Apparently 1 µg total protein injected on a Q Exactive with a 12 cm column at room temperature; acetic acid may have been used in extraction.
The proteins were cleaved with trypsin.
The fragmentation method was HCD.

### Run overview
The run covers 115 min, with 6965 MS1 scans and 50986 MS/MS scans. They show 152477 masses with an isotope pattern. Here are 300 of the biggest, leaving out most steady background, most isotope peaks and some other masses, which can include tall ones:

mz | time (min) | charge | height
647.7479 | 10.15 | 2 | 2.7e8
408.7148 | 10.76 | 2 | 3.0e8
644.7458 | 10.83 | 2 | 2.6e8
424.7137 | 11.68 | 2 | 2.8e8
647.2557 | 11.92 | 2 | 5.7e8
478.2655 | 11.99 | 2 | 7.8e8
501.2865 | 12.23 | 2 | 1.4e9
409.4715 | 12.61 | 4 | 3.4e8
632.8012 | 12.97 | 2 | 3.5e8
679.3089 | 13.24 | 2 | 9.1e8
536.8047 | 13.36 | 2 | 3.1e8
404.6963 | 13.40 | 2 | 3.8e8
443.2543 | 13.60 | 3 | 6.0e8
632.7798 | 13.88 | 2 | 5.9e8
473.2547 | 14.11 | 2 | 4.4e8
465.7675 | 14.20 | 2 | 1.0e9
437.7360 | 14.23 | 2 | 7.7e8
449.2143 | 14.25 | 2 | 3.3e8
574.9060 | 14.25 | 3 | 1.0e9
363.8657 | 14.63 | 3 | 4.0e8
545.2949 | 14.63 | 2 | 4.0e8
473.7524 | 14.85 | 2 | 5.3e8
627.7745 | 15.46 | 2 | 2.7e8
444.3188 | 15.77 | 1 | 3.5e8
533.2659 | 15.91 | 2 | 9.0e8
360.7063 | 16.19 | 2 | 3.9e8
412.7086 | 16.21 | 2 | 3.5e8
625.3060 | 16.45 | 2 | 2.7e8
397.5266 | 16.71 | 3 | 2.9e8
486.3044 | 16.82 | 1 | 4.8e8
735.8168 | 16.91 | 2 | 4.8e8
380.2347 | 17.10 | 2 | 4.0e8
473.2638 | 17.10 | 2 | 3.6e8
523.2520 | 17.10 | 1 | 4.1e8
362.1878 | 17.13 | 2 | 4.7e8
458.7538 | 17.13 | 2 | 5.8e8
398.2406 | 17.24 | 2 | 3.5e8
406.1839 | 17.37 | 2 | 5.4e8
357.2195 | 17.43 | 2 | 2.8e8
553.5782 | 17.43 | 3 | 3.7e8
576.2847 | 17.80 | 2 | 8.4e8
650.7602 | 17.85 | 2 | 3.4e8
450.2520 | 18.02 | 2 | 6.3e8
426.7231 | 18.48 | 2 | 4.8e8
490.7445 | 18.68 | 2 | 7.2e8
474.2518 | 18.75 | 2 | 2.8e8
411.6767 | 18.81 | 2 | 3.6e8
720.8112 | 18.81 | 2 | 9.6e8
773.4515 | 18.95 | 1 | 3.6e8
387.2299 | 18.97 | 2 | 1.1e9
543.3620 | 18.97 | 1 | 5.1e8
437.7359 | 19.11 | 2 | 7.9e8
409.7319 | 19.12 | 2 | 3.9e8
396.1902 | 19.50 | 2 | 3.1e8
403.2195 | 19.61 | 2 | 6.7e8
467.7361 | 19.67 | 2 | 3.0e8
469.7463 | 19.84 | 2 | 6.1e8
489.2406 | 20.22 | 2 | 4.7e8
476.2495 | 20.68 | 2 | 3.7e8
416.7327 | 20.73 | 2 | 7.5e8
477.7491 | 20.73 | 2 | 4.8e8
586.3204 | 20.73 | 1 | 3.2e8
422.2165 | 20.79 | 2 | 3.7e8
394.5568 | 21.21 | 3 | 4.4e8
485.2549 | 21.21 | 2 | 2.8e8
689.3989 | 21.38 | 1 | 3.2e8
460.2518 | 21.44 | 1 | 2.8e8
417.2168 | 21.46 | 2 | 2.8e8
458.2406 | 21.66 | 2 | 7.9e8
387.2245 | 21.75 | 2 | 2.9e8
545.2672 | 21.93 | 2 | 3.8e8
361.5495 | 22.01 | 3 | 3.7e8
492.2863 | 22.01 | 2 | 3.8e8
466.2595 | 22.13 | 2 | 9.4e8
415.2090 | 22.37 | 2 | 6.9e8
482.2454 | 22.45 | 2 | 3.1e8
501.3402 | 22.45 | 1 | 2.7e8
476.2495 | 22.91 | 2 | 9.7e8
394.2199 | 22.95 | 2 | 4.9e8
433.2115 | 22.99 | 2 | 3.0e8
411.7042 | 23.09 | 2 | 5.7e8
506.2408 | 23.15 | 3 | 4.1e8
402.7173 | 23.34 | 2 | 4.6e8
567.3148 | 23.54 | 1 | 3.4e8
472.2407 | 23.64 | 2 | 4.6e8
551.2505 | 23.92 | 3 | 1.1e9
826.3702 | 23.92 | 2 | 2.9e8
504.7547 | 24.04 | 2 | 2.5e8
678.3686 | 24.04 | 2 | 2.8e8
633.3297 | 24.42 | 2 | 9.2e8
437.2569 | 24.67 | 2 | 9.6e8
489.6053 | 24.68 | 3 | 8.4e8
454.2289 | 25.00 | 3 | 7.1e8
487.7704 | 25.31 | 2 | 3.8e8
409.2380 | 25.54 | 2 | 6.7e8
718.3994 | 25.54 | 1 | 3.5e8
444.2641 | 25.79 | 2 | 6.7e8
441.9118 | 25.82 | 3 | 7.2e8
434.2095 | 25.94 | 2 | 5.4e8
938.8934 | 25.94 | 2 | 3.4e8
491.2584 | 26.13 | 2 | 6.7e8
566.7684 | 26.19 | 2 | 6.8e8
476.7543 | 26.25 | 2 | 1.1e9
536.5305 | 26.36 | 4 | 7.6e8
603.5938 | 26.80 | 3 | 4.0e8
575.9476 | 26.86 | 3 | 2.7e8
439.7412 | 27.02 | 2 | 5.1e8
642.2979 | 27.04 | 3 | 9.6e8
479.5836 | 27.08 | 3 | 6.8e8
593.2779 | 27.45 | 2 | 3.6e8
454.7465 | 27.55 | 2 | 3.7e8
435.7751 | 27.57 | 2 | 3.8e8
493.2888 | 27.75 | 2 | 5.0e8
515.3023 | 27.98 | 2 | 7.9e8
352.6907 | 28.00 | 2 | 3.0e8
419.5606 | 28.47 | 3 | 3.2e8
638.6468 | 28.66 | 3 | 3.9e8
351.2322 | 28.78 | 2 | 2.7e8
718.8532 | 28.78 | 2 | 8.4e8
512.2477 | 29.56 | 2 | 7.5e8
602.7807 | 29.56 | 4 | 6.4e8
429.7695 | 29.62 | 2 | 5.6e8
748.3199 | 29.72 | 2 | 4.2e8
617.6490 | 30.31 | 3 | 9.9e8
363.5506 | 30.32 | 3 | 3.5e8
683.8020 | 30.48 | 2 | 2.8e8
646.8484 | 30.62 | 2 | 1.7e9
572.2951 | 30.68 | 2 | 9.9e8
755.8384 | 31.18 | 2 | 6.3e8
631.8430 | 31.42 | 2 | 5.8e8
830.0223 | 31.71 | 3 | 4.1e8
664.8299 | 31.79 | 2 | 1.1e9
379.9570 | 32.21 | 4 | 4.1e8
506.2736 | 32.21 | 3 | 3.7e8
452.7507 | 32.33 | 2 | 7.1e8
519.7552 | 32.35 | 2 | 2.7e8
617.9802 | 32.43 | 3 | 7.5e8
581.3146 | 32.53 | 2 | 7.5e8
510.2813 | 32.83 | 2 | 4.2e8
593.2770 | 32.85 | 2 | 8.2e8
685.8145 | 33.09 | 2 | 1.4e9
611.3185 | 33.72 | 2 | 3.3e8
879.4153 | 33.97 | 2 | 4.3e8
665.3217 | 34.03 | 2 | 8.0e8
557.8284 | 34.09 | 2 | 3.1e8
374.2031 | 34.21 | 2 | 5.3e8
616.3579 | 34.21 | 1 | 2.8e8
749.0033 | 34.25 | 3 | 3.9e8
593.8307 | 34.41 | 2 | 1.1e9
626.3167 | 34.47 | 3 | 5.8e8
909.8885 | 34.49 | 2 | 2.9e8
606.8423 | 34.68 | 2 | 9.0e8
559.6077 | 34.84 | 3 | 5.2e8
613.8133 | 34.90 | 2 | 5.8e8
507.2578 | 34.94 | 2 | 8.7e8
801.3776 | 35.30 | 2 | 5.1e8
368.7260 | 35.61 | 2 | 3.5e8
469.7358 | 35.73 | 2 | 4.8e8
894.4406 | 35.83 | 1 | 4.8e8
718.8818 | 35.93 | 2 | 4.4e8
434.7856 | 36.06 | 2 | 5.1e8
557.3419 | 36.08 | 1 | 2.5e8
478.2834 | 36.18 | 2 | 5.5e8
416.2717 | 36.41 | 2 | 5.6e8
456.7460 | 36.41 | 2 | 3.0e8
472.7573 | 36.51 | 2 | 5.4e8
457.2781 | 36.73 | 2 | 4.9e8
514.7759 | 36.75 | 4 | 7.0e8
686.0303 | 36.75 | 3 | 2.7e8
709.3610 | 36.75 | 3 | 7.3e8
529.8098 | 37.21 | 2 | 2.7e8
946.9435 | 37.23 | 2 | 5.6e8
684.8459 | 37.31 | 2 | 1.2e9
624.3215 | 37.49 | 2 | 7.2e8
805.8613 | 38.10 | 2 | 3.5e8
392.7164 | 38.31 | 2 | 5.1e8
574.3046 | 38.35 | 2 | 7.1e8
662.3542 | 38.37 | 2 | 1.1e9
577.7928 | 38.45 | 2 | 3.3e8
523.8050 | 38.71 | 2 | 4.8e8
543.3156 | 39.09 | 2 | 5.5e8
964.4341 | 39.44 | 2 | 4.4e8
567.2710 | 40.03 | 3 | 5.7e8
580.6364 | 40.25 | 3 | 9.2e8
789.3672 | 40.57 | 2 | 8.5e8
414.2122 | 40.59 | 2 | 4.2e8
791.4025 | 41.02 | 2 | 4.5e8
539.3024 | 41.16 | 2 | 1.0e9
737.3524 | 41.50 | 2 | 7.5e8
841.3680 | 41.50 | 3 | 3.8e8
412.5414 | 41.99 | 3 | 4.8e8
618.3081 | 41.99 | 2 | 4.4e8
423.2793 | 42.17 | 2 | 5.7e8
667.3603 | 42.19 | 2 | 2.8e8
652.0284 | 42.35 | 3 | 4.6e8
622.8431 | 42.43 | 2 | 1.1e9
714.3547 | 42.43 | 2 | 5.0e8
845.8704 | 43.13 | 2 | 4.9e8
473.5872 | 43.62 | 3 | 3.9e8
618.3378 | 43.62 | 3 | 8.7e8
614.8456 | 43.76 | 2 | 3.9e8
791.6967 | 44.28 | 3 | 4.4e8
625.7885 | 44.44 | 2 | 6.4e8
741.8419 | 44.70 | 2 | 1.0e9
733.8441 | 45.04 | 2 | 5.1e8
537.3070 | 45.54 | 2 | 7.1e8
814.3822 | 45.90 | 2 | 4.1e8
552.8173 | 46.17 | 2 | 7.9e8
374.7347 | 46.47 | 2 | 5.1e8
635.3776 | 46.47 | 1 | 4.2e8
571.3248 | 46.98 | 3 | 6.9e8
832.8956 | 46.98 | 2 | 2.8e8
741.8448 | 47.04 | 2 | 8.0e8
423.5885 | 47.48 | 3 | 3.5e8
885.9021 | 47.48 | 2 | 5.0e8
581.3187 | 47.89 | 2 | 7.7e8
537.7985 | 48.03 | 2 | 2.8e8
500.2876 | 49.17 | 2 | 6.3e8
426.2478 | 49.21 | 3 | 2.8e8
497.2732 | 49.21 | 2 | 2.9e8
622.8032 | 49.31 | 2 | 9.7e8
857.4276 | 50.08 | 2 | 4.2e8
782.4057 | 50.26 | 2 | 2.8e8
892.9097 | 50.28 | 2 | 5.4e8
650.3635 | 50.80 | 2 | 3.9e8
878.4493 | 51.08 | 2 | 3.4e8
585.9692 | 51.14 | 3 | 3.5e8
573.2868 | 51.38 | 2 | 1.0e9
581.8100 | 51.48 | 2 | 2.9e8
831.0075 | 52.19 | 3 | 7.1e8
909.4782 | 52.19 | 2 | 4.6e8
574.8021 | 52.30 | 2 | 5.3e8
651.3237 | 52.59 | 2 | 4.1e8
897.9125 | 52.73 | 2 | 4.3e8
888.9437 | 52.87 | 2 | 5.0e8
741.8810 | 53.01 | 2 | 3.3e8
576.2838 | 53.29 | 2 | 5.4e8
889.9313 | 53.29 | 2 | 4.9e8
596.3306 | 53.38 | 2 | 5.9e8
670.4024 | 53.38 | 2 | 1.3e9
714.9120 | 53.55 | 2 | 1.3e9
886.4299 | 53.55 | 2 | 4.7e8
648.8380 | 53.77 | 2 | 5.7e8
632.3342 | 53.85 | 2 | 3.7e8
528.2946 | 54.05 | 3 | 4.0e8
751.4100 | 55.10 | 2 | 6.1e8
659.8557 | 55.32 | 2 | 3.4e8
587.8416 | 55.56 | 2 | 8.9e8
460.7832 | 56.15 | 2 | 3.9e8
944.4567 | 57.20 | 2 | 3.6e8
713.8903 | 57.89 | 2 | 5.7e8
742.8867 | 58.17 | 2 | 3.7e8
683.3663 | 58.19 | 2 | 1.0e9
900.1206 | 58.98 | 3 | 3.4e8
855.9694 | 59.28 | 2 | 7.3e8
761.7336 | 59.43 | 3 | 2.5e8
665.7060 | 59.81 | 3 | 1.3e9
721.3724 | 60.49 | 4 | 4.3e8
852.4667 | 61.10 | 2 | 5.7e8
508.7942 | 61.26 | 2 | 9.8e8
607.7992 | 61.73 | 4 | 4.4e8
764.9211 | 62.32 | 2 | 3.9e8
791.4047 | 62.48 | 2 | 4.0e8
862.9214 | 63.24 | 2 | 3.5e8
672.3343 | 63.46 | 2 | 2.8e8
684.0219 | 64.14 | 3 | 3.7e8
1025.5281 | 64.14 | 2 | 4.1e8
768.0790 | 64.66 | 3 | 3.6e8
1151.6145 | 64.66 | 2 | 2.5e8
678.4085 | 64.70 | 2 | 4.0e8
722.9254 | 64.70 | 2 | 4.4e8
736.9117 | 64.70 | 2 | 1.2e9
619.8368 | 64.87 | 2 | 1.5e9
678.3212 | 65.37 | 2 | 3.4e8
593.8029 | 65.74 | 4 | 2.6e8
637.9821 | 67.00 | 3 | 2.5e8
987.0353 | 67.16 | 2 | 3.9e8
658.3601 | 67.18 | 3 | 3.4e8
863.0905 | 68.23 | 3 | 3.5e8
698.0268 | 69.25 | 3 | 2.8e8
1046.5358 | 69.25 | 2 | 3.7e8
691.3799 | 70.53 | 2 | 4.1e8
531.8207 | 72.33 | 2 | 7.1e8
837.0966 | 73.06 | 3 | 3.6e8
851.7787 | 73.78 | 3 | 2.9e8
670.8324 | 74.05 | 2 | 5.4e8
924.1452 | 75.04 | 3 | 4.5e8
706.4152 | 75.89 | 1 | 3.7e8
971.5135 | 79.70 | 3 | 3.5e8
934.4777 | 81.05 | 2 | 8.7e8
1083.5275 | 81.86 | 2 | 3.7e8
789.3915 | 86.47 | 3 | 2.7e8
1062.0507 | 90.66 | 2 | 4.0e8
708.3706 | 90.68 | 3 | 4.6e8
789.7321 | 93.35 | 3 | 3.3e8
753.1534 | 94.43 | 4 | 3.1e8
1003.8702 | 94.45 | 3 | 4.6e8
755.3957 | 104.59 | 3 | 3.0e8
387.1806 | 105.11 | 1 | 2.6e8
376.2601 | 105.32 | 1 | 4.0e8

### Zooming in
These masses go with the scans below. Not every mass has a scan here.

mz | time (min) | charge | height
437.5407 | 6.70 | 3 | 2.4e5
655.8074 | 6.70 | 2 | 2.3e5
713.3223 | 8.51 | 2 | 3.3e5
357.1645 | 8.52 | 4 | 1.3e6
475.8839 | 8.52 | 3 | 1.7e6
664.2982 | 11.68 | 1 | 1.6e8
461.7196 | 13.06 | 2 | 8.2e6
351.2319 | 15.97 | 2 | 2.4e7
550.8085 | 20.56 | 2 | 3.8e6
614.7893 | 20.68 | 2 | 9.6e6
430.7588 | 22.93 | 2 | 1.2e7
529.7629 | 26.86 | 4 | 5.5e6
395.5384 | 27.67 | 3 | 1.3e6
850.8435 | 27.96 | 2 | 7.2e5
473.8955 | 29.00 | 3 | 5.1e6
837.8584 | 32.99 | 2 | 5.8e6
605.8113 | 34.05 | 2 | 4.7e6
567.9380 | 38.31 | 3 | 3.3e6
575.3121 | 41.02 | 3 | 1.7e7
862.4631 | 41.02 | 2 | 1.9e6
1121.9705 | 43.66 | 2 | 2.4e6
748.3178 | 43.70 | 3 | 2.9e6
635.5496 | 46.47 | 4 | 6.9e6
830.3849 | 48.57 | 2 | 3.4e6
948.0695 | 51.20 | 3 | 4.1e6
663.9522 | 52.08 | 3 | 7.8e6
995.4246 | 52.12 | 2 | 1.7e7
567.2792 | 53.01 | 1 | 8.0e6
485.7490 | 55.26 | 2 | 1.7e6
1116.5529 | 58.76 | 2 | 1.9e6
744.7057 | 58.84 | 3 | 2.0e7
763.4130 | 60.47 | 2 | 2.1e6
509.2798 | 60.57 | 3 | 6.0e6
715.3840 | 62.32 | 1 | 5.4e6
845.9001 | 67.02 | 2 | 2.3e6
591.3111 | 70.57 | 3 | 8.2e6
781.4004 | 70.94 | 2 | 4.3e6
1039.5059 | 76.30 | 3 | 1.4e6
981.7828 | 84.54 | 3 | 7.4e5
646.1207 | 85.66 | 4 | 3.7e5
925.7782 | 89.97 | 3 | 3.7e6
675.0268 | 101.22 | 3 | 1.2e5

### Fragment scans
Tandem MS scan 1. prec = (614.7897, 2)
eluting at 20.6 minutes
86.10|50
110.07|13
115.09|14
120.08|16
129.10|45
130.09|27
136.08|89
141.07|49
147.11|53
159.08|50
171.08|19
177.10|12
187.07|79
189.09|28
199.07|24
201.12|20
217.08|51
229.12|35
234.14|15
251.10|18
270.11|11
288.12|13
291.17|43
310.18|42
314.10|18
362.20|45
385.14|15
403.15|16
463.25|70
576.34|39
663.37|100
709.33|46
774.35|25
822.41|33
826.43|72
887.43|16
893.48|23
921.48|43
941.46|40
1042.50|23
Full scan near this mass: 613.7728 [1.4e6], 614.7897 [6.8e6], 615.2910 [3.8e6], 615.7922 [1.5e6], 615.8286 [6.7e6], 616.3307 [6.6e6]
Labelled peaks: 86.10: immonium L/I, 129.10: y1-H2O, 130.09: y1-NH3, 136.08: immonium Y, 147.11: y1, 159.08: a2, 187.07: b2, 189.09: int DT-CO, 199.07: int DT-H2O, 201.12: int SI, 217.08: int DT, 234.14: y2, 251.10: int YS, 270.11: b3-H2O, 288.12: b3, 291.17: y3, 362.20: y4, 385.14: b4-H2O, 403.15: b4, 463.25: y5, 576.34: y6, 663.37: y7, 826.43: y8, 941.46: y9, 1042.50: y10
Hits:
1. ADTDYSITAGSK	99%

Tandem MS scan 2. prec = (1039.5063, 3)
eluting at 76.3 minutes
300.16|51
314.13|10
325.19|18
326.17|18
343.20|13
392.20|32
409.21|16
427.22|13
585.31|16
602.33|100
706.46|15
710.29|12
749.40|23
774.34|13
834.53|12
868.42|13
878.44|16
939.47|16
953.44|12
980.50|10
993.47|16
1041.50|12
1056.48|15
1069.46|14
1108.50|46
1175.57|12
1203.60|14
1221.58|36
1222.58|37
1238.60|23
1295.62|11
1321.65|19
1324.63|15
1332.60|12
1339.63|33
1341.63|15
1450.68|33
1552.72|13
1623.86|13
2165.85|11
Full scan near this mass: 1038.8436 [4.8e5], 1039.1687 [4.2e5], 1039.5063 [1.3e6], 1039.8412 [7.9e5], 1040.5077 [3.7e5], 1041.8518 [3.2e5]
Labelled peaks: 300.16: b3, 314.13: int TPD, 325.19: int PIN, 326.17: int PDI, 343.20: int ITQ, 392.20: y3, 427.22: int TPDI, 585.31: y5-NH3, 602.33: y5, 749.40: y6, 878.44: y7, 993.47: y8, 1108.50: y9, 1221.58: y10, 1222.58: y10 M+1, 1238.60: b11, 1321.65: b12-H2O, 1339.63: b12, 1450.68: y12
Hits:
1. AIDAPMIHNQFTPDITQLDDEFPINMK with an M+2 precursor	90%

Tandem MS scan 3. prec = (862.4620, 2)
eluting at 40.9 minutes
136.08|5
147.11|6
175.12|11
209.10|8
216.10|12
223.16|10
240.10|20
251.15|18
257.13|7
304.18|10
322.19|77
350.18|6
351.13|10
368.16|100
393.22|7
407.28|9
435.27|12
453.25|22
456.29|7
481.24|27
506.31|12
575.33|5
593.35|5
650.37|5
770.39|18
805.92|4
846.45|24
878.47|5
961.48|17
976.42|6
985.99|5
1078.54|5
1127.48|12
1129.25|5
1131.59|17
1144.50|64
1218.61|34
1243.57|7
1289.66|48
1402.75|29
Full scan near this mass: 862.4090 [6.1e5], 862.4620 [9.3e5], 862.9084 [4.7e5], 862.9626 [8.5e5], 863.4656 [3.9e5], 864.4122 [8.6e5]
Labelled peaks: 175.12: y1, 209.10: int AH, 216.10: int ASG, 223.16: int HL-CO, 251.15: int HL, 304.18: b3-H2O, 322.19: b3, 393.22: int AHLA, 407.28: a4, 435.27: b4, 456.29: y4, 481.24: y9++, 506.31: b5, 575.33: b6-H2O, 593.35: b6, 650.37: b7, 770.39: y15++, 805.92: y16++, 846.45: y8, 878.47: b9, 961.48: y9, 1131.59: y11, 1218.61: y12, 1289.66: y13, 1402.75: y14
Hits:
1. IAHLASGLDTGMTPIAR	99%

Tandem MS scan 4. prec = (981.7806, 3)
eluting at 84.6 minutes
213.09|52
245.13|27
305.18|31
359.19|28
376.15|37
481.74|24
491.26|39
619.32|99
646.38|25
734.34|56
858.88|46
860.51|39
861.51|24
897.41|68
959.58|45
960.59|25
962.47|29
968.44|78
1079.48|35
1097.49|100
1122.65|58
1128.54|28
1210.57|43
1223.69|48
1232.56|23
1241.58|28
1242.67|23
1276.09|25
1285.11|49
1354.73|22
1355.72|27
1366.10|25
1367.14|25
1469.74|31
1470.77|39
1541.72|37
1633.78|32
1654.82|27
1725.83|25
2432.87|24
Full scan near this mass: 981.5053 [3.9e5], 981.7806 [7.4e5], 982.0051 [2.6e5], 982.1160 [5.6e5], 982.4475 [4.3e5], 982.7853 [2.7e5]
Labelled peaks: 213.09: b2, 376.15: b3, 491.26: y5, 619.32: y6, 734.34: y7, 858.88: b15-NH3++, 897.41: y8, 968.44: y9, 1079.48: y10-H2O, 1097.49: y10, 1210.57: y11, 1232.56: y22-NH3++, 1276.09: y23-NH3++, 1541.72: y14, 1725.83: y16
Hits:
1. DPYSDLENFHALTETLEAYDQGTSAR	90%
Probable second peptide in the scan: IGGTYDMTYVTLDILSAK, 2+, precursor 981.00. Ions: 305.18: y3, 646.38: y6, 860.51: y8, 959.58: y9, 1122.65: y10, 1223.69: y11, 1354.73: y12

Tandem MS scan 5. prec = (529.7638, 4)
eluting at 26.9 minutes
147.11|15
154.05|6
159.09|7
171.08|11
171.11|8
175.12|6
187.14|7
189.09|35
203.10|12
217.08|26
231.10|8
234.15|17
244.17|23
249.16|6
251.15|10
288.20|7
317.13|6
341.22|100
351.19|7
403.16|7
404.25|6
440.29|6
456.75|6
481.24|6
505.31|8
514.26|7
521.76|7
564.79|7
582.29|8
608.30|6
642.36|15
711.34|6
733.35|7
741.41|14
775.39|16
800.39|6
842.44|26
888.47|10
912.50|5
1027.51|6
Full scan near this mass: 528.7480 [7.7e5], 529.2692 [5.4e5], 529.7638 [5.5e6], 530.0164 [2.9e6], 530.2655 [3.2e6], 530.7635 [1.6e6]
Labelled peaks: 147.11: y1, 203.10: a2, 231.10: b2, 234.15: y2, 404.25: y4, 456.75: y9++, 481.24: b4, 505.31: y5, 514.26: y10++, 564.79: y11++, 582.29: b5, 608.30: y12++, 642.36: y6, 711.34: b6-H2O, 800.39: b7, 912.50: y9, 1027.51: y10
Hits:
1. TELHTFATSTDGNVHTAVSK	99%

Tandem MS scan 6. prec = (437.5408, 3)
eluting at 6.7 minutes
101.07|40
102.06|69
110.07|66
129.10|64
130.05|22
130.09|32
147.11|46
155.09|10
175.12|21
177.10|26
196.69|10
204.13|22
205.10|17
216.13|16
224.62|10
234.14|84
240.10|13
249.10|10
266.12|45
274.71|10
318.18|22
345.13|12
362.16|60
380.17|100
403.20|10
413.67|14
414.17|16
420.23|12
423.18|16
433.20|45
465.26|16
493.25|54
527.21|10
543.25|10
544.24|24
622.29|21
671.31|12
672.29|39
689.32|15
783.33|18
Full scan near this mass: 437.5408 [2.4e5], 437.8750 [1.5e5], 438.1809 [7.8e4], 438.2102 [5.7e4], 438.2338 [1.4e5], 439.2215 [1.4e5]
Labelled peaks: 101.07: immonium Q, 102.06: immonium E, 110.07: immonium H, 129.10: y1-H2O, 130.09: y1-NH3, 147.11: y1, 204.13: y2, 249.10: b2-NH3, 266.12: b2, 318.18: y3, 362.16: b3-H2O, 380.17: b3, 433.20: y4, 465.26: a4, 493.25: b4, 543.25: y5-H2O, 544.24: y5-NH3, 622.29: b5, 671.31: y6-H2O, 672.29: y6-NH3, 689.32: y6
Hits:
1. HQNLEQQDNGK	99%

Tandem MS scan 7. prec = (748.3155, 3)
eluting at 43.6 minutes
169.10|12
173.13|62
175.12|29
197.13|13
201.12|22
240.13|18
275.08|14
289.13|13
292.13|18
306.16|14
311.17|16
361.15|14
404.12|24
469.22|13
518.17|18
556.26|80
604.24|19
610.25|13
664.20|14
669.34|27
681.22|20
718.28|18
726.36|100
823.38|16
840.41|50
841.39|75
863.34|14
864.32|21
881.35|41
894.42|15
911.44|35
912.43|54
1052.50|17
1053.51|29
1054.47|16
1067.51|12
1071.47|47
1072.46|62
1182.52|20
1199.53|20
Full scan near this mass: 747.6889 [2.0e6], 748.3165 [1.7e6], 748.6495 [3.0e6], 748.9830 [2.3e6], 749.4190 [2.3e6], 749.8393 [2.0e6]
Labelled peaks: 173.13: a2, 175.12: y1, 201.12: b2, 275.08: int C[+57.0215]N, 289.13: y2-NH3, 292.13: int YQ, 306.16: y2, 361.15: b3, 404.12: int C[+57.0215]NE, 469.22: y3, 518.17: int C[+57.0215]NEN, 556.26: y4, 604.24: b5, 669.34: y5, 718.28: b6, 726.36: y6, 823.38: y7-NH3, 840.41: y7, 863.34: b7-H2O, 864.32: b7-NH3, 881.35: b7, 894.42: y8-NH3, 911.44: y8, 1071.47: y9, 1199.53: y10
Hits:
1. TVC[+57.0215]NENYYQC[+57.0215]ANGISYMR	99%

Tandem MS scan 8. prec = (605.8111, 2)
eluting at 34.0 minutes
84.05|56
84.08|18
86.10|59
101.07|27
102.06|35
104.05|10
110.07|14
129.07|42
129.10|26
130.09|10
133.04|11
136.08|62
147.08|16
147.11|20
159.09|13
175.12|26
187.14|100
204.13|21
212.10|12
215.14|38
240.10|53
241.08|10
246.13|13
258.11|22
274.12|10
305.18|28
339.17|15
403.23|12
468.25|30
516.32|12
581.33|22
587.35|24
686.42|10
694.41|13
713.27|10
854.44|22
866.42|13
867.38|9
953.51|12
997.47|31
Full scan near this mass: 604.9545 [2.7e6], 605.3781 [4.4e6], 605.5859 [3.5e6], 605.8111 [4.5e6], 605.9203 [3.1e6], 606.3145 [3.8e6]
Labelled peaks: 84.05: immonium E-H2O, 84.08: immonium K-NH3, 86.10: immonium L/I, 101.07: immonium Q, 102.06: a1, 129.10: y1-H2O, 130.09: y1-NH3, 133.04: immonium C(cam), 136.08: immonium Y, 147.11: y1, 204.13: y2, 240.10: b2-H2O, 241.08: b2-NH3, 246.13: int C[+57.0215]I-CO, 258.11: b2, 274.12: int C[+57.0215]I, 305.18: y3, 339.17: b3-H2O, 468.25: y4, 581.33: y5, 694.41: y6, 854.44: y7, 953.51: y8
Hits:
1. EQVC[+57.0215]IIYTGK	99%

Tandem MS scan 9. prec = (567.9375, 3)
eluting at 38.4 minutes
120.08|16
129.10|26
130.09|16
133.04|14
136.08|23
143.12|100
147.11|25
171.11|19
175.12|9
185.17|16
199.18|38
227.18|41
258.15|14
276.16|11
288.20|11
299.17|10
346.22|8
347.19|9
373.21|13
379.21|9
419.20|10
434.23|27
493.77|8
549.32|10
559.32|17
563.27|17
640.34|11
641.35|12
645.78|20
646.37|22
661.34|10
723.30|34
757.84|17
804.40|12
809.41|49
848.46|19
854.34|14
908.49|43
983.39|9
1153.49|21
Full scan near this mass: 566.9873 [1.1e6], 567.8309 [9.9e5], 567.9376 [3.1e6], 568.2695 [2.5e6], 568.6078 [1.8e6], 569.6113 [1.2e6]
Labelled peaks: 129.10: y1-H2O, 130.09: y1-NH3, 133.04: immonium C(cam), 143.12: a2, 147.11: y1, 171.11: b2, 258.15: y2-H2O, 276.16: y2, 299.17: b3, 347.19: y3, 379.21: int QLH, 434.23: y4, 549.32: b5, 563.27: y5, 645.78: y11++, 723.30: y6, 757.84: y13-NH3++, 848.46: b8, 854.34: y7, 983.39: y8, 1153.49: y10
Hits:
1. GIQLHGLEMC[+57.0215]ESAEK	99%

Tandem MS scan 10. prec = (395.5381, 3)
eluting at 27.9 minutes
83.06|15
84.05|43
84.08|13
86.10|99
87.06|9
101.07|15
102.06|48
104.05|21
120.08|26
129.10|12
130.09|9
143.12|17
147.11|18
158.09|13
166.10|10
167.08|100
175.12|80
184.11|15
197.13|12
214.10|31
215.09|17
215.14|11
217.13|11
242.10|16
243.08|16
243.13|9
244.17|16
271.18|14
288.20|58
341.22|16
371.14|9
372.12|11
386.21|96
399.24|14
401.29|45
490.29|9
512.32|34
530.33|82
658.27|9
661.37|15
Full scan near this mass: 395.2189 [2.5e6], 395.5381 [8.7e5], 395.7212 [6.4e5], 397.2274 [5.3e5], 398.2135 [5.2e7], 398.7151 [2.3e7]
Labelled peaks: 84.05: immonium E-H2O, 84.08: immonium K-NH3, 86.10: immonium L/I, 87.06: immonium N, 101.07: immonium Q, 102.06: a1, 104.05: immonium M, 129.10: y1-H2O, 130.09: y1-NH3, 147.11: y1, 215.14: a2, 243.13: b2, 244.17: y2, 341.22: y3
Hits:
1. ELVQEMNPPK	90%

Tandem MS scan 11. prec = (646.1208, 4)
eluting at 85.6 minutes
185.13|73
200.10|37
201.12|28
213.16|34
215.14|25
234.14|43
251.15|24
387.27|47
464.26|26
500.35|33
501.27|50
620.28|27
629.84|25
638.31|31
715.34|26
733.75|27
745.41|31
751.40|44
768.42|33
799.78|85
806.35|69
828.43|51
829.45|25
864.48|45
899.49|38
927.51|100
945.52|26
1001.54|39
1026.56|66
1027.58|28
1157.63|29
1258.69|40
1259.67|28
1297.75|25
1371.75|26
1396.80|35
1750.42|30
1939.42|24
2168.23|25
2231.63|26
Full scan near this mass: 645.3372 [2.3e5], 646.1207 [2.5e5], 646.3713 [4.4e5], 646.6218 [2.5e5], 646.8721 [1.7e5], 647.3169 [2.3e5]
Labelled peaks: 185.13: b2, 234.14: y2, 501.27: y8++, 629.84: y11++, 638.31: y5, 751.40: y6, 799.78: y21+++, 864.48: y7, 1001.54: y8, 1157.63: y10, 1258.69: y11, 1371.75: y12
Hits:
1. AIAQFRPDLVVITGVHLLEFQSK	90%

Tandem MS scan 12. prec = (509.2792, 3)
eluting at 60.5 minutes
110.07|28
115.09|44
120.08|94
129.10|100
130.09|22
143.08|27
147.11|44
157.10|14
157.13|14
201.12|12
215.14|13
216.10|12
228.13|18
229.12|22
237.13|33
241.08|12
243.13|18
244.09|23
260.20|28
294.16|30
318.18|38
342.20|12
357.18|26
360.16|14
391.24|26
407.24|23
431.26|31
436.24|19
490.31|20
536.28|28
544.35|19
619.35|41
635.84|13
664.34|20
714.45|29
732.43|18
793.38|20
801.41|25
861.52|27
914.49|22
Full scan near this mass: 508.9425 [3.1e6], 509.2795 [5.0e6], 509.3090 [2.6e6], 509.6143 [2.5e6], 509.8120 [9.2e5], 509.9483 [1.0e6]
Labelled peaks: 110.07: immonium H, 115.09: a2, 129.10: y1-H2O, 130.09: y1-NH3, 143.08: b2, 147.11: y1, 342.20: int LID, 357.18: int LNE, 436.24: y4, 635.84: y11++, 801.41: y7, 914.49: y8
Hits:
1. AALNELIDHITSTK	90%
Probable second peptide in the scan: VHGLEQEIEVMLK, 3+, precursor 508.94. Ions: 237.13: b2, 260.20: y2, 294.16: b3, 391.24: y3, 407.24: b4, 490.31: y4, 536.28: b5, 619.35: y5, 664.34: b6, 732.43: y6, 793.38: b7

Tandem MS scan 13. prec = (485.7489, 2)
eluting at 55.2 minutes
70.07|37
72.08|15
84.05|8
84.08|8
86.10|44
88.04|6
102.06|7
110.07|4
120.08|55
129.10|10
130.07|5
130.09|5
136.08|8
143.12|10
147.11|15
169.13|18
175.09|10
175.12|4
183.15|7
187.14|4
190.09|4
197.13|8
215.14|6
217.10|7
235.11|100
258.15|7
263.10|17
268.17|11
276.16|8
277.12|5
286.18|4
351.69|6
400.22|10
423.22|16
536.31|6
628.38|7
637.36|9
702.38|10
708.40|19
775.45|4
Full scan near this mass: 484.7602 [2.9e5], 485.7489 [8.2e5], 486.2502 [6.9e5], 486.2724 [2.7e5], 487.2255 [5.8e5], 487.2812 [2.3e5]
Labelled peaks: 84.05: immonium E-H2O, 84.08: immonium K-NH3, 86.10: immonium L/I, 88.04: a1, 102.06: immonium E, 120.08: immonium F, 129.10: y1-H2O, 130.09: y1-NH3, 147.11: y1, 187.14: int TI-CO, 197.13: int TI-H2O, 215.14: int TI, 235.11: a2, 258.15: y2-H2O, 263.10: b2, 268.17: int ATI-H2O, 276.16: y2, 277.12: int FE, 286.18: int ATI, 423.22: y3, 536.31: y4, 637.36: y5, 708.40: y6
Hits:
1. DFATIFEK	99%

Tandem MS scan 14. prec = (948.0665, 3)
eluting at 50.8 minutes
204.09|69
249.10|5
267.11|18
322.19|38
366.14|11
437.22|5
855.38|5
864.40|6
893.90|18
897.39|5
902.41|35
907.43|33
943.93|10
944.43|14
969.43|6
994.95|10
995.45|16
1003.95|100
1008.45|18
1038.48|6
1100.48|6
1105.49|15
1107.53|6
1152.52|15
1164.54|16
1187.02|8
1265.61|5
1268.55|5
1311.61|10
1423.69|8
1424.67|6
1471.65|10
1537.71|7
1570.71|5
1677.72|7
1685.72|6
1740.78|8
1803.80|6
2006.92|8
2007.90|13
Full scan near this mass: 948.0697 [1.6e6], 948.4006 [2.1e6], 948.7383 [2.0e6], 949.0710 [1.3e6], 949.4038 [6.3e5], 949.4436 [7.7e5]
Labelled peaks: 204.09: ox HexNAc, 249.10: b2-H2O, 267.11: b2, 322.19: y2, 366.14: ox HexHexNAc, 437.22: y3, 897.39: b8, 902.41: Y0++, 907.43: y7, 1003.95: Y1++, 1038.48: y8, 1105.49: Y2++, 1152.52: y9, 1265.61: y10, 1423.69: y12, 1537.71: y13, 1803.80: Y0, 2006.92: Y1
Hits:
1. HEN[+1038.3751]GTINMPMIEDFR	90%

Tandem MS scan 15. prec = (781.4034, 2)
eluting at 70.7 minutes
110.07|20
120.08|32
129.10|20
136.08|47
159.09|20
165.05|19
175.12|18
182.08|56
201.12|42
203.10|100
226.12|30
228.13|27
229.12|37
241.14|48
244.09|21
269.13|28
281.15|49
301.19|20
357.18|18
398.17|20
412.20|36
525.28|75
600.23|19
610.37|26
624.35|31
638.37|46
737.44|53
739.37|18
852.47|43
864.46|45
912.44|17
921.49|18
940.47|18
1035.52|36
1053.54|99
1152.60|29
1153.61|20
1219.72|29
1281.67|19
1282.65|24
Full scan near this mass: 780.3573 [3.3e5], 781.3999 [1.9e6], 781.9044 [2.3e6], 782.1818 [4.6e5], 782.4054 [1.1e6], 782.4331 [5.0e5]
Labelled peaks: 136.08: immonium Y, 159.09: immonium W, 182.08: y1, 201.12: int VE-CO, 226.12: int PQ, 229.12: int VE, 281.15: y2, 412.20: int PQW, 525.28: b4, 610.37: a5, 624.35: int PQWIV, 638.37: b5, 737.44: b6, 852.47: b7, 921.49: b8-H2O, 1035.52: b9-H2O, 1053.54: b9
Hits:
1. IPQWIVDSNVEVY	99%

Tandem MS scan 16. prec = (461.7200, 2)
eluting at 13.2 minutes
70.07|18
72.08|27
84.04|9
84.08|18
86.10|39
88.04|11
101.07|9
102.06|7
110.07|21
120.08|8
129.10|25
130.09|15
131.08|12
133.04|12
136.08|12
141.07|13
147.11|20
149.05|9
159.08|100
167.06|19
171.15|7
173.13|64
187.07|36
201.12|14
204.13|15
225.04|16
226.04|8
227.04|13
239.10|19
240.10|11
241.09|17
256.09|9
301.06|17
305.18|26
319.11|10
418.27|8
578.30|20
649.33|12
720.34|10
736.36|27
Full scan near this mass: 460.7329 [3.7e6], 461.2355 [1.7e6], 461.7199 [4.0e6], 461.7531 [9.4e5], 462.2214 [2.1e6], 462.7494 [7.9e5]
Labelled peaks: 84.08: immonium K-NH3, 86.10: immonium L/I, 88.04: a1, 129.10: y1-H2O, 130.09: y1-NH3, 133.04: immonium C(cam), 147.11: y1, 159.08: a2, 187.07: b2, 201.12: y4-NH3++, 204.13: y2, 256.09: b3-H2O, 305.18: y3, 319.11: int SAC[+57.0215], 418.27: y4, 578.30: y5, 649.33: y6, 736.36: y7
Hits:
1. DASAC[+57.0215]ITGK	99%

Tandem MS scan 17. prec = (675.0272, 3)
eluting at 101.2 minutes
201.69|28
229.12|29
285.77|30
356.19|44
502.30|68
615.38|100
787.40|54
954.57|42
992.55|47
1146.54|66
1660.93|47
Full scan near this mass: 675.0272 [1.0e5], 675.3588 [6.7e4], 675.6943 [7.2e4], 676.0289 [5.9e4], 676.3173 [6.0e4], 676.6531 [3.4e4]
Labelled peaks: 229.12: int LD, 356.19: b3-H2O, 502.30: y4, 615.38: y5, 787.40: b7, 992.55: y8, 1146.54: b10
Hits:
1. YPLELNGMLDYVLNQLK	90%

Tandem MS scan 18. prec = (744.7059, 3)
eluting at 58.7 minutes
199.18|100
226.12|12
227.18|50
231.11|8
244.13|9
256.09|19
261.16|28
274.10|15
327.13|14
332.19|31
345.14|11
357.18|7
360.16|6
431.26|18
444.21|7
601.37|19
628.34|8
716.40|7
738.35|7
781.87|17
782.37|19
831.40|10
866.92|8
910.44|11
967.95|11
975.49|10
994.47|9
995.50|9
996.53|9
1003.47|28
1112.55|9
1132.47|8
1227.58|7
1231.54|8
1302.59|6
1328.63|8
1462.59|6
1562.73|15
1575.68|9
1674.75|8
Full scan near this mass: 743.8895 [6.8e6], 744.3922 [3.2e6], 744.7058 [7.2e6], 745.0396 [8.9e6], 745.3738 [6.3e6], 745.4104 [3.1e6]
Labelled peaks: 199.18: a2, 227.18: b2, 244.13: y2-NH3, 256.09: int ADS-H2O, 261.16: y2, 274.10: int ADS, 332.19: y3, 345.14: int ADSA, 431.26: y4, 601.37: y6, 716.40: y7, 738.35: y13++, 781.87: y14++, 782.37: y14++ M+1, 831.40: y15++, 866.92: y16++, 910.44: y17++, 967.95: y18++, 975.49: y9, 994.47: y19-H2O++, 1003.47: y19++, 1112.55: y10, 1227.58: y11, 1328.63: y12, 1562.73: y14
Hits:
1. LLADSAVSFTDHC[+57.0215]VDGIVANK	99%

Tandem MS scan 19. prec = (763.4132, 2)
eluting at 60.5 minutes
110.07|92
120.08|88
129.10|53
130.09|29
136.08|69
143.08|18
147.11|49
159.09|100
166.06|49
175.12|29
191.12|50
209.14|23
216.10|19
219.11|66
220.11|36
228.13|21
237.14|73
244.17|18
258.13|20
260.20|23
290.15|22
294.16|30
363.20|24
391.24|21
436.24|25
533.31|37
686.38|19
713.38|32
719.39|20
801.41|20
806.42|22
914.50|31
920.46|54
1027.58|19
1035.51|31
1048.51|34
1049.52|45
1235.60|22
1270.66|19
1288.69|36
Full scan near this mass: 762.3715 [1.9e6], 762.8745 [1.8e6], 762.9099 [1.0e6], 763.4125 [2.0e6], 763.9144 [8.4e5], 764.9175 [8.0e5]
The same neutral mass as scan 12, at another charge and at about the same time. Shared peaks include that scan's b2, y1, y4, y7 and y8.
Labelled peaks: 110.07: immonium H, 129.10: y1-H2O, 130.09: y1-NH3, 143.08: b2, 147.11: y1, 436.24: y4, 686.38: y6, 719.39: y13-NH3++, 801.41: y7, 914.50: y8, 1027.58: y9, 1270.66: y11
Hits:
1. AALNELIDHITSTK	98%
Probable second peptide in the scan: AFAWQNSWGLSTR, 2+, precursor 762.37. Ions: 175.12: y1, 219.11: b2, 290.15: b3, 363.20: y3, 533.31: y5, 806.42: y7, 920.46: y8, 1048.51: y9

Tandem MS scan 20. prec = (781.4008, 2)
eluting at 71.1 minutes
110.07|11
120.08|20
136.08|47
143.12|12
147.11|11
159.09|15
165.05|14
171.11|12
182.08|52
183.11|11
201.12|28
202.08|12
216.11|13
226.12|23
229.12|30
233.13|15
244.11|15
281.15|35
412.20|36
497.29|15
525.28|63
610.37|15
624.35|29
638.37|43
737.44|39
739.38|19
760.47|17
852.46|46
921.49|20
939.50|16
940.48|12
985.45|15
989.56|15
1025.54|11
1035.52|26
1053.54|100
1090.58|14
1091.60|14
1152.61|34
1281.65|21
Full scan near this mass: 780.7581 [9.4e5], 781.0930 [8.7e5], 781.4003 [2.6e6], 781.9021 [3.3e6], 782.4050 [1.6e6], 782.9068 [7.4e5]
The same precursor as scan 15 and at about the same time. The peaks in common include scan 15's b4, b5, b6, b7, b9, y1 and y2.
Labelled peaks: 136.08: immonium Y, 159.09: immonium W, 182.08: y1, 201.12: int VE-CO, 202.08: int SN, 226.12: int PQ, 229.12: int VE, 281.15: y2, 412.20: int PQW, 497.29: a4, 525.28: b4, 610.37: a5, 624.35: int PQWIV, 638.37: b5, 737.44: b6, 739.38: int PQWIVD, 852.46: b7, 921.49: b8-H2O, 939.50: b8, 1025.54: a9, 1035.52: b9-H2O, 1053.54: b9, 1152.61: b10, 1281.65: b11
Hits:
1. IPQWIVDSNVEVY	98%

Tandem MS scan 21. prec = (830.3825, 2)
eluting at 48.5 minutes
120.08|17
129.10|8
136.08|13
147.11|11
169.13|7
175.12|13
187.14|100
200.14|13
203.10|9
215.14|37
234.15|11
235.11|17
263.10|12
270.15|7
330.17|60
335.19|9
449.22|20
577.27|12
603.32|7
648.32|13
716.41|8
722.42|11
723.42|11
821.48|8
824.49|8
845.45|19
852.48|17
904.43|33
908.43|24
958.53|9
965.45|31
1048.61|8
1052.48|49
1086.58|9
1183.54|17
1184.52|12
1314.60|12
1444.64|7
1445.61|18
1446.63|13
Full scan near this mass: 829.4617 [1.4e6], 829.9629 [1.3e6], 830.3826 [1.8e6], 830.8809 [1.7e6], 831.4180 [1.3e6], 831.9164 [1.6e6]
Labelled peaks: 120.08: immonium F, 129.10: y1-H2O, 136.08: immonium Y, 147.11: y1, 187.14: a2, 200.14: y2-H2O, 215.14: b2, 235.11: int YA, 263.10: int DF, 330.17: b3, 449.22: y4, 577.27: y5, 648.32: y6, 908.43: y8, 965.45: y9, 1052.48: y10, 1183.54: y11, 1445.61: y13
Hits:
1. TIDFMSGPYAQC[+57.0215]AAK	99%

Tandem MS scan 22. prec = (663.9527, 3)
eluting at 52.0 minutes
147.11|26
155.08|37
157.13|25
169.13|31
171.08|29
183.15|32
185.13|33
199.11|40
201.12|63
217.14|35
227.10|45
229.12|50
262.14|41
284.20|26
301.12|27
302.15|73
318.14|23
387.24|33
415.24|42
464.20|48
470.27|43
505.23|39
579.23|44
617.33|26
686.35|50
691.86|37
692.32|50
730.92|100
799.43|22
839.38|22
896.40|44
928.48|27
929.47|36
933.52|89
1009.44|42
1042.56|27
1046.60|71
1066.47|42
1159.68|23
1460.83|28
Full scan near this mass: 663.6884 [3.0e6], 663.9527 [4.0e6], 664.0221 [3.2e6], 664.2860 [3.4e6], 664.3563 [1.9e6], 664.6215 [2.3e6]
Labelled peaks: 147.11: y1, 217.14: a2, 262.14: y2, 318.14: int FGP[+15.9949], 464.20: y4, 505.23: y9++, 579.23: y5, 692.32: y6, 839.38: y7, 896.40: y8, 1009.44: y9, 1066.47: y10
Hits:
1. LMESDNSFGP[+15.9949]GFLDSDDK	99%

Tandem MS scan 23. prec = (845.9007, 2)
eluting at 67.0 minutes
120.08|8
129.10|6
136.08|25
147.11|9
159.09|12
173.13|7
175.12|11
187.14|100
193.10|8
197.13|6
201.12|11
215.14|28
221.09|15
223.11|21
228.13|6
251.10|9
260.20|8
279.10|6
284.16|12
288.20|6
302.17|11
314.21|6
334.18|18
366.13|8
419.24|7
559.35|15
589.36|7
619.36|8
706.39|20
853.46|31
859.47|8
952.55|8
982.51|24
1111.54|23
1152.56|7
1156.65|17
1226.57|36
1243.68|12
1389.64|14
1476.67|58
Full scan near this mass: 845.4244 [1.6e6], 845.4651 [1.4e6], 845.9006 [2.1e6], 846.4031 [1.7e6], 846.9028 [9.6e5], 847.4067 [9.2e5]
Labelled peaks: 120.08: immonium F, 136.08: immonium Y, 173.13: int IS-CO, 175.12: y1, 187.14: a2, 197.13: b2-H2O, 201.12: int IS, 215.14: b2, 223.11: int SY-CO, 251.10: int SY, 279.10: int YD, 284.16: b3-H2O, 288.20: y2, 302.17: b3, 366.13: int SYD, 419.24: y3, 619.36: y5, 706.39: y6, 853.46: y7, 982.51: y8, 1111.54: y9, 1226.57: y10, 1389.64: y11, 1476.67: y12
Hits:
1. TISYDEEFSSLMLR	90%

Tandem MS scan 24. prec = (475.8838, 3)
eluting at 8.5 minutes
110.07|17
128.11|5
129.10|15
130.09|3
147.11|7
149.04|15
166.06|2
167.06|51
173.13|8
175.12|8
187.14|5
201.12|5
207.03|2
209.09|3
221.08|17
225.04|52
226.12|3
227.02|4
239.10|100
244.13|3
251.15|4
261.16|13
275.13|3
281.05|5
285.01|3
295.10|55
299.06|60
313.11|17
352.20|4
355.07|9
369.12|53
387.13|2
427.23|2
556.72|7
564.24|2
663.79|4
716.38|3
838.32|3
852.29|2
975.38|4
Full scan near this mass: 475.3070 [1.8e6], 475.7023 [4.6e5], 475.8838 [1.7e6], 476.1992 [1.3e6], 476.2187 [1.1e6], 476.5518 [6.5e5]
Labelled peaks: 110.07: immonium H, 129.10: y1-H2O, 130.09: y1-NH3, 147.11: y1, 173.13: a2, 201.12: b2, 244.13: y2-NH3, 261.16: y2, 556.72: y9++, 564.24: y5, 663.79: y11++, 838.32: y7, 975.38: y8
Hits:
1. VTIHHNC[+57.0215]GMDNK	90%

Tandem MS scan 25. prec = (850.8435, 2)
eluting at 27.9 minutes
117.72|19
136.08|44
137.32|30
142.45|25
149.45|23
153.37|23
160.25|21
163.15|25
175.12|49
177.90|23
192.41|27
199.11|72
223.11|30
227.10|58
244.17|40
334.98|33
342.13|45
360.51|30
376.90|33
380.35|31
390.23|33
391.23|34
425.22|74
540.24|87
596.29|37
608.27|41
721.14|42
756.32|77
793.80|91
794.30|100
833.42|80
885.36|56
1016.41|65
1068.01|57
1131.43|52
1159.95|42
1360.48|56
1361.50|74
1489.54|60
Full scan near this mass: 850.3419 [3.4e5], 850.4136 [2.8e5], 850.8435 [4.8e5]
Labelled peaks: 136.08: immonium Y, 175.12: y1, 342.13: int PED, 425.22: y3, 540.24: y4, 756.32: y6, 793.80: y13++, 794.30: y13++ M+1, 885.36: y7, 1016.41: y8, 1360.48: y11, 1361.50: y11 M+1, 1489.54: y12
Hits:
1. IPEDDNMETDDYSR with an M+1 precursor	98%

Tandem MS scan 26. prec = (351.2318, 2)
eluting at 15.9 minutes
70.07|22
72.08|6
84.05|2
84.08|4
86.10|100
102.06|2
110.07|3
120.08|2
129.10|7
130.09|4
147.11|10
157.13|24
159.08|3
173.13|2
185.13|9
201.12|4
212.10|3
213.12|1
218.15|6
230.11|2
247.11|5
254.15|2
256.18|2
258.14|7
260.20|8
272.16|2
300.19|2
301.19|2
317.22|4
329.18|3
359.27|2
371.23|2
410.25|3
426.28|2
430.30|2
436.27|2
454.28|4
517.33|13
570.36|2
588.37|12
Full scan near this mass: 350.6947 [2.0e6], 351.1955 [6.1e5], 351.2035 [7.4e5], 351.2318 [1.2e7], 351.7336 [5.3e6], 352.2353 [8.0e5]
Labelled peaks: 72.08: immonium V, 84.08: immonium K-NH3, 86.10: immonium L/I, 129.10: y1-H2O, 130.09: y1-NH3, 147.11: y1, 157.13: a2, 159.08: int AS, 185.13: b2, 201.12: y2-NH3, 218.15: y2, 254.15: b3-H2O, 272.16: b3, 300.19: y3-NH3, 317.22: y3, 371.23: int ASIV, 430.30: y4, 517.33: y5, 570.36: y6-H2O, 588.37: y6
Hits:
1. LASIVAK	80%
2. LASAVLK	10%
The fragments do not clearly separate these candidates.

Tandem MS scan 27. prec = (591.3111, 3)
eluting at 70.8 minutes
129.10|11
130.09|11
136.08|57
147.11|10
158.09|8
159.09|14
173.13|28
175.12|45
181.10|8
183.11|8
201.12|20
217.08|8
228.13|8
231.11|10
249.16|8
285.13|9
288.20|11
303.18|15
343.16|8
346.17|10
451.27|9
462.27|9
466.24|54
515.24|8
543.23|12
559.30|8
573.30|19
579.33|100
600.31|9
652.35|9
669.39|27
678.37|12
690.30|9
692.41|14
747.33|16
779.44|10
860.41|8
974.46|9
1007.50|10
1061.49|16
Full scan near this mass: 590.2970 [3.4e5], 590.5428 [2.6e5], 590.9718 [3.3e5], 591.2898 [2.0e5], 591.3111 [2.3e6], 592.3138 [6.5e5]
Labelled peaks: 136.08: immonium Y, 158.09: y1-NH3, 173.13: int SI-CO, 175.12: y1, 183.11: int SI-H2O, 201.12: int SI, 228.13: int LN, 285.13: int FH, 303.18: y2, 466.24: y3, 543.23: b4-H2O, 579.33: y4, 690.30: b5-H2O, 692.41: y5, 747.33: b6-H2O, 779.44: y6, 860.41: b7-H2O, 974.46: b8-H2O, 1061.49: b9-H2O
Hits:
1. EFFHFGLNSILYQR with an M+1 precursor	90%

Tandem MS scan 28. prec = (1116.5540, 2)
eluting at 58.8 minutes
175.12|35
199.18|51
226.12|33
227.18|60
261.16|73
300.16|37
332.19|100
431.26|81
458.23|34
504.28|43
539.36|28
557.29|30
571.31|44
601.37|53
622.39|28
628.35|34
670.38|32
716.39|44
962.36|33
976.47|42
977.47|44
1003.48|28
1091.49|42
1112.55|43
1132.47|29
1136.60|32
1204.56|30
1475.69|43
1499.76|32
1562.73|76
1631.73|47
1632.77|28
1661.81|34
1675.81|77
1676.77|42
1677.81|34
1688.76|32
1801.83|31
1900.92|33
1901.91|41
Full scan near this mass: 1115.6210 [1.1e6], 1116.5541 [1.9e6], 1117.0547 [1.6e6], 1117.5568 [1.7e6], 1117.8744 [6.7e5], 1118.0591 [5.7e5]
Same neutral mass as scan 18, in a different charge state and at about the same time. The peaks in common include that scan's y2, y3, y4, y6, y7, y10, y14 and y19++.
Labelled peaks: 199.18: a2, 227.18: b2, 261.16: y2, 300.16: int LAD, 332.19: y3, 431.26: y4, 571.31: b6, 601.37: y6, 670.38: b7, 716.39: y7, 977.47: b19-H2O++, 1003.48: y19++, 1112.55: y10, 1475.69: y13, 1562.73: y14, 1631.73: b15, 1661.81: y15, 1688.76: b16, 1801.83: b17, 1900.92: b18, 1901.91: b18 M+1
Hits:
1. LLADSAVSFTDHC[+57.0215]VDGIVANK	99%

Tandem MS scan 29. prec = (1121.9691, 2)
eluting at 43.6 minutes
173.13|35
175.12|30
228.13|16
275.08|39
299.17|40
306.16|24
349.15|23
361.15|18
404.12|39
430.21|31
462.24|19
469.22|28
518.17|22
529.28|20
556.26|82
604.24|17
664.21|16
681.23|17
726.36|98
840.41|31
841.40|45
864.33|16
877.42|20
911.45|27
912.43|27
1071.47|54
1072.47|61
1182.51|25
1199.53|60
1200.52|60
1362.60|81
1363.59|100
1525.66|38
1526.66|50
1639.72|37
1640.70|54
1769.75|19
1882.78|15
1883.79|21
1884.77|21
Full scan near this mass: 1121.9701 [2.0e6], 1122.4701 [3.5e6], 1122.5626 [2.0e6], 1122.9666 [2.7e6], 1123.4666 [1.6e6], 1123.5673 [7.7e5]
Same neutral mass as scan 7, at another charge and at about the same time. The peaks in common include that scan's y2, y3, y4, y6, y7, y8, y9 and y10.
Labelled peaks: 173.13: a2, 175.12: y1, 275.08: int C[+57.0215]N, 306.16: y2, 361.15: b3, 404.12: int C[+57.0215]NE, 469.22: y3, 518.17: int C[+57.0215]NEN, 556.26: y4, 604.24: b5, 726.36: y6, 840.41: y7, 864.33: b7-NH3, 911.45: y8, 1071.47: y9, 1072.47: y9 M+1, 1182.51: y10-NH3, 1199.53: y10, 1362.60: y11, 1363.59: y11 M+1, 1525.66: y12, 1526.66: y12 M+1, 1639.72: y13, 1882.78: y15, 1883.79: y15 M+1
Hits:
1. TVC[+57.0215]NENYYQC[+57.0215]ANGISYMR	99%

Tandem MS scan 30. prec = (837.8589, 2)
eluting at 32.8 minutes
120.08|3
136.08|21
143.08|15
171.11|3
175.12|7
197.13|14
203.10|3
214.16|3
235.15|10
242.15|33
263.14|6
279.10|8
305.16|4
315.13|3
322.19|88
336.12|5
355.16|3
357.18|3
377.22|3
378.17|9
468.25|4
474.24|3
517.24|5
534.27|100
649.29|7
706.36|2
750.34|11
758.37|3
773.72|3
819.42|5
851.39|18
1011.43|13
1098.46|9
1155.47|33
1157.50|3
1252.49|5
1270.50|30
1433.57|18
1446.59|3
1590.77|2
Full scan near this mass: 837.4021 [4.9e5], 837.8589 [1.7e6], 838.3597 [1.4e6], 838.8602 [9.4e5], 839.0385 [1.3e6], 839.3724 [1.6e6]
Labelled peaks: 120.08: immonium F, 136.08: immonium Y, 143.08: b2, 171.11: int AV, 175.12: y1, 203.10: int TT, 214.16: a3, 235.15: int VY-CO, 242.15: b3, 263.14: int VY, 279.10: int YD, 305.16: y2-NH3, 322.19: y2, 336.12: int YDG, 378.17: int VYD, 517.24: y4-NH3, 534.27: y4, 649.29: y5, 750.34: y6, 851.39: y7, 1011.43: y8, 1098.46: y9, 1155.47: y10, 1252.49: y11-H2O, 1270.50: y11, 1433.57: y12
Hits:
1. AAVYDGSC[+57.0215]TTDPDFR	99%

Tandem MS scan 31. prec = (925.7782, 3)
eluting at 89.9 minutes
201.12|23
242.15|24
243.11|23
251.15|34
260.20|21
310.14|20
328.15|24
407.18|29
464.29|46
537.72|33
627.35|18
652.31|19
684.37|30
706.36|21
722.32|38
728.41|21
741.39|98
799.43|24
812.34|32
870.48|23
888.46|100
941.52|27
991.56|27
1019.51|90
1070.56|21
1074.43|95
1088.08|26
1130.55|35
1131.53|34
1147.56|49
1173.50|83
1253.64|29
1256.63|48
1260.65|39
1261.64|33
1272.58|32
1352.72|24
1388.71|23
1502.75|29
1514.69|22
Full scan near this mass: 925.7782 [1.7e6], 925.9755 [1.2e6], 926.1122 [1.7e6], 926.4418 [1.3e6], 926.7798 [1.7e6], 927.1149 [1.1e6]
Labelled peaks: 242.15: int LQ, 243.11: int NGA, 251.15: b2, 260.20: y2, 407.18: int QMF, 464.29: y4, 537.72: b9++, 627.35: y5, 652.31: b6, 684.37: y6, 722.32: b13++, 741.39: y7, 812.34: b7, 888.46: y8, 1019.51: y9, 1074.43: b9, 1130.55: y10-NH3, 1147.56: y10, 1173.50: b10, 1260.65: y11, 1272.58: b11, 1388.71: y13, 1502.75: y14, 1514.69: b14
Hits:
1. LHATDNC[+57.0215]FDVVNGALQMFGGYGFLK with an M+1 precursor	99%

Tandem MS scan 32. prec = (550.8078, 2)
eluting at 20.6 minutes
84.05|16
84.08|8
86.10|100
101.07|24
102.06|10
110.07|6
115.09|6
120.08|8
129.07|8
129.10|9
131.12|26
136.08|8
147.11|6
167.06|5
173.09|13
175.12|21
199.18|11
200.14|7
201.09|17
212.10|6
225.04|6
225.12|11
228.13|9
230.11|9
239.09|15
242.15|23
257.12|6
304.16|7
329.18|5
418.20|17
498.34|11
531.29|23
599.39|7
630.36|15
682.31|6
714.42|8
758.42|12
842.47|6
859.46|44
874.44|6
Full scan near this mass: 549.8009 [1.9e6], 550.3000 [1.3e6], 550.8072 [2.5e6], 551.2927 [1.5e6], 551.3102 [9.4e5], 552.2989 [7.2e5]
Labelled peaks: 84.05: immonium E-H2O, 86.10: immonium L/I, 101.07: immonium Q, 102.06: immonium E, 175.12: y1, 200.14: int QV-CO, 212.10: int QT-H2O, 225.12: b2-NH3, 228.13: int QV, 230.11: int QT, 242.15: b2, 304.16: y2, 329.18: int TQV, 418.20: y4, 531.29: y5, 630.36: y6, 758.42: y7, 859.46: y8
Hits:
1. LQTQVIGGER	99%

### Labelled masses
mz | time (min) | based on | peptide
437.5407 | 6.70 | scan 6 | HQNLEQQDNGK
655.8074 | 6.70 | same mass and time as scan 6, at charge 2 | HQNLEQQDNGK
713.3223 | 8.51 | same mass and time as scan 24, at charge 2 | VTIHHNC[+57.0215]GMDNK
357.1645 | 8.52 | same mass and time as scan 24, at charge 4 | VTIHHNC[+57.0215]GMDNK
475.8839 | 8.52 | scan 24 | VTIHHNC[+57.0215]GMDNK
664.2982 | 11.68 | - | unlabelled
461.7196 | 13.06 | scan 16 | DASAC[+57.0215]ITGK
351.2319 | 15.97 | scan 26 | LASIVAK (uncertain)
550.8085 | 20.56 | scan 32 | LQTQVIGGER
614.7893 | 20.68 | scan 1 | ADTDYSITAGSK
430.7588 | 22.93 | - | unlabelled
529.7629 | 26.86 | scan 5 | TELHTFATSTDGNVHTAVSK
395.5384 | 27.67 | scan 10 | ELVQEMNPPK
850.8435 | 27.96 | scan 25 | IPEDDNMETDDYSR with an M+1 precursor
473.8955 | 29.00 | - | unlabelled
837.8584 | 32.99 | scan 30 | AAVYDGSC[+57.0215]TTDPDFR
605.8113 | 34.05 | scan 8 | EQVC[+57.0215]IIYTGK
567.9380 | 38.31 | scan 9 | GIQLHGLEMC[+57.0215]ESAEK
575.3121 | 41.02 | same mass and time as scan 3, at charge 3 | IAHLASGLDTGMTPIAR
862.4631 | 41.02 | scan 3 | IAHLASGLDTGMTPIAR
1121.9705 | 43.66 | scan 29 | TVC[+57.0215]NENYYQC[+57.0215]ANGISYMR
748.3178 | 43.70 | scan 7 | TVC[+57.0215]NENYYQC[+57.0215]ANGISYMR
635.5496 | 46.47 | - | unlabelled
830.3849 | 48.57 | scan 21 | TIDFMSGPYAQC[+57.0215]AAK
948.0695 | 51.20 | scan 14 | HEN[+1038.3751]GTINMPMIEDFR
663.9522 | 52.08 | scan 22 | LMESDNSFGP[+15.9949]GFLDSDDK
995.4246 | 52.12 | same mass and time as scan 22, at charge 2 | LMESDNSFGP[+15.9949]GFLDSDDK
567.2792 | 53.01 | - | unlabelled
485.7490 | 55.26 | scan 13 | DFATIFEK
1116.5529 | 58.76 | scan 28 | LLADSAVSFTDHC[+57.0215]VDGIVANK
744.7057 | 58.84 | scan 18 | LLADSAVSFTDHC[+57.0215]VDGIVANK
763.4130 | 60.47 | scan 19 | AALNELIDHITSTK
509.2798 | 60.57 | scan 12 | AALNELIDHITSTK
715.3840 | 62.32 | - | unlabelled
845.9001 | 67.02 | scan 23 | TISYDEEFSSLMLR
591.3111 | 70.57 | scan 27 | EFFHFGLNSILYQR with an M+1 precursor
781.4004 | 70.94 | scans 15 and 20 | IPQWIVDSNVEVY
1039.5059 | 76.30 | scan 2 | AIDAPMIHNQFTPDITQLDDEFPINMK with an M+2 precursor
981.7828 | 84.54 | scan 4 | DPYSDLENFHALTETLEAYDQGTSAR
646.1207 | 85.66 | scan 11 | AIAQFRPDLVVITGVHLLEFQSK
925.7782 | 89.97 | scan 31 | LHATDNC[+57.0215]FDVVNGALQMFGGYGFLK with an M+1 precursor
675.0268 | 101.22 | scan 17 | YPLELNGMLDYVLNQLK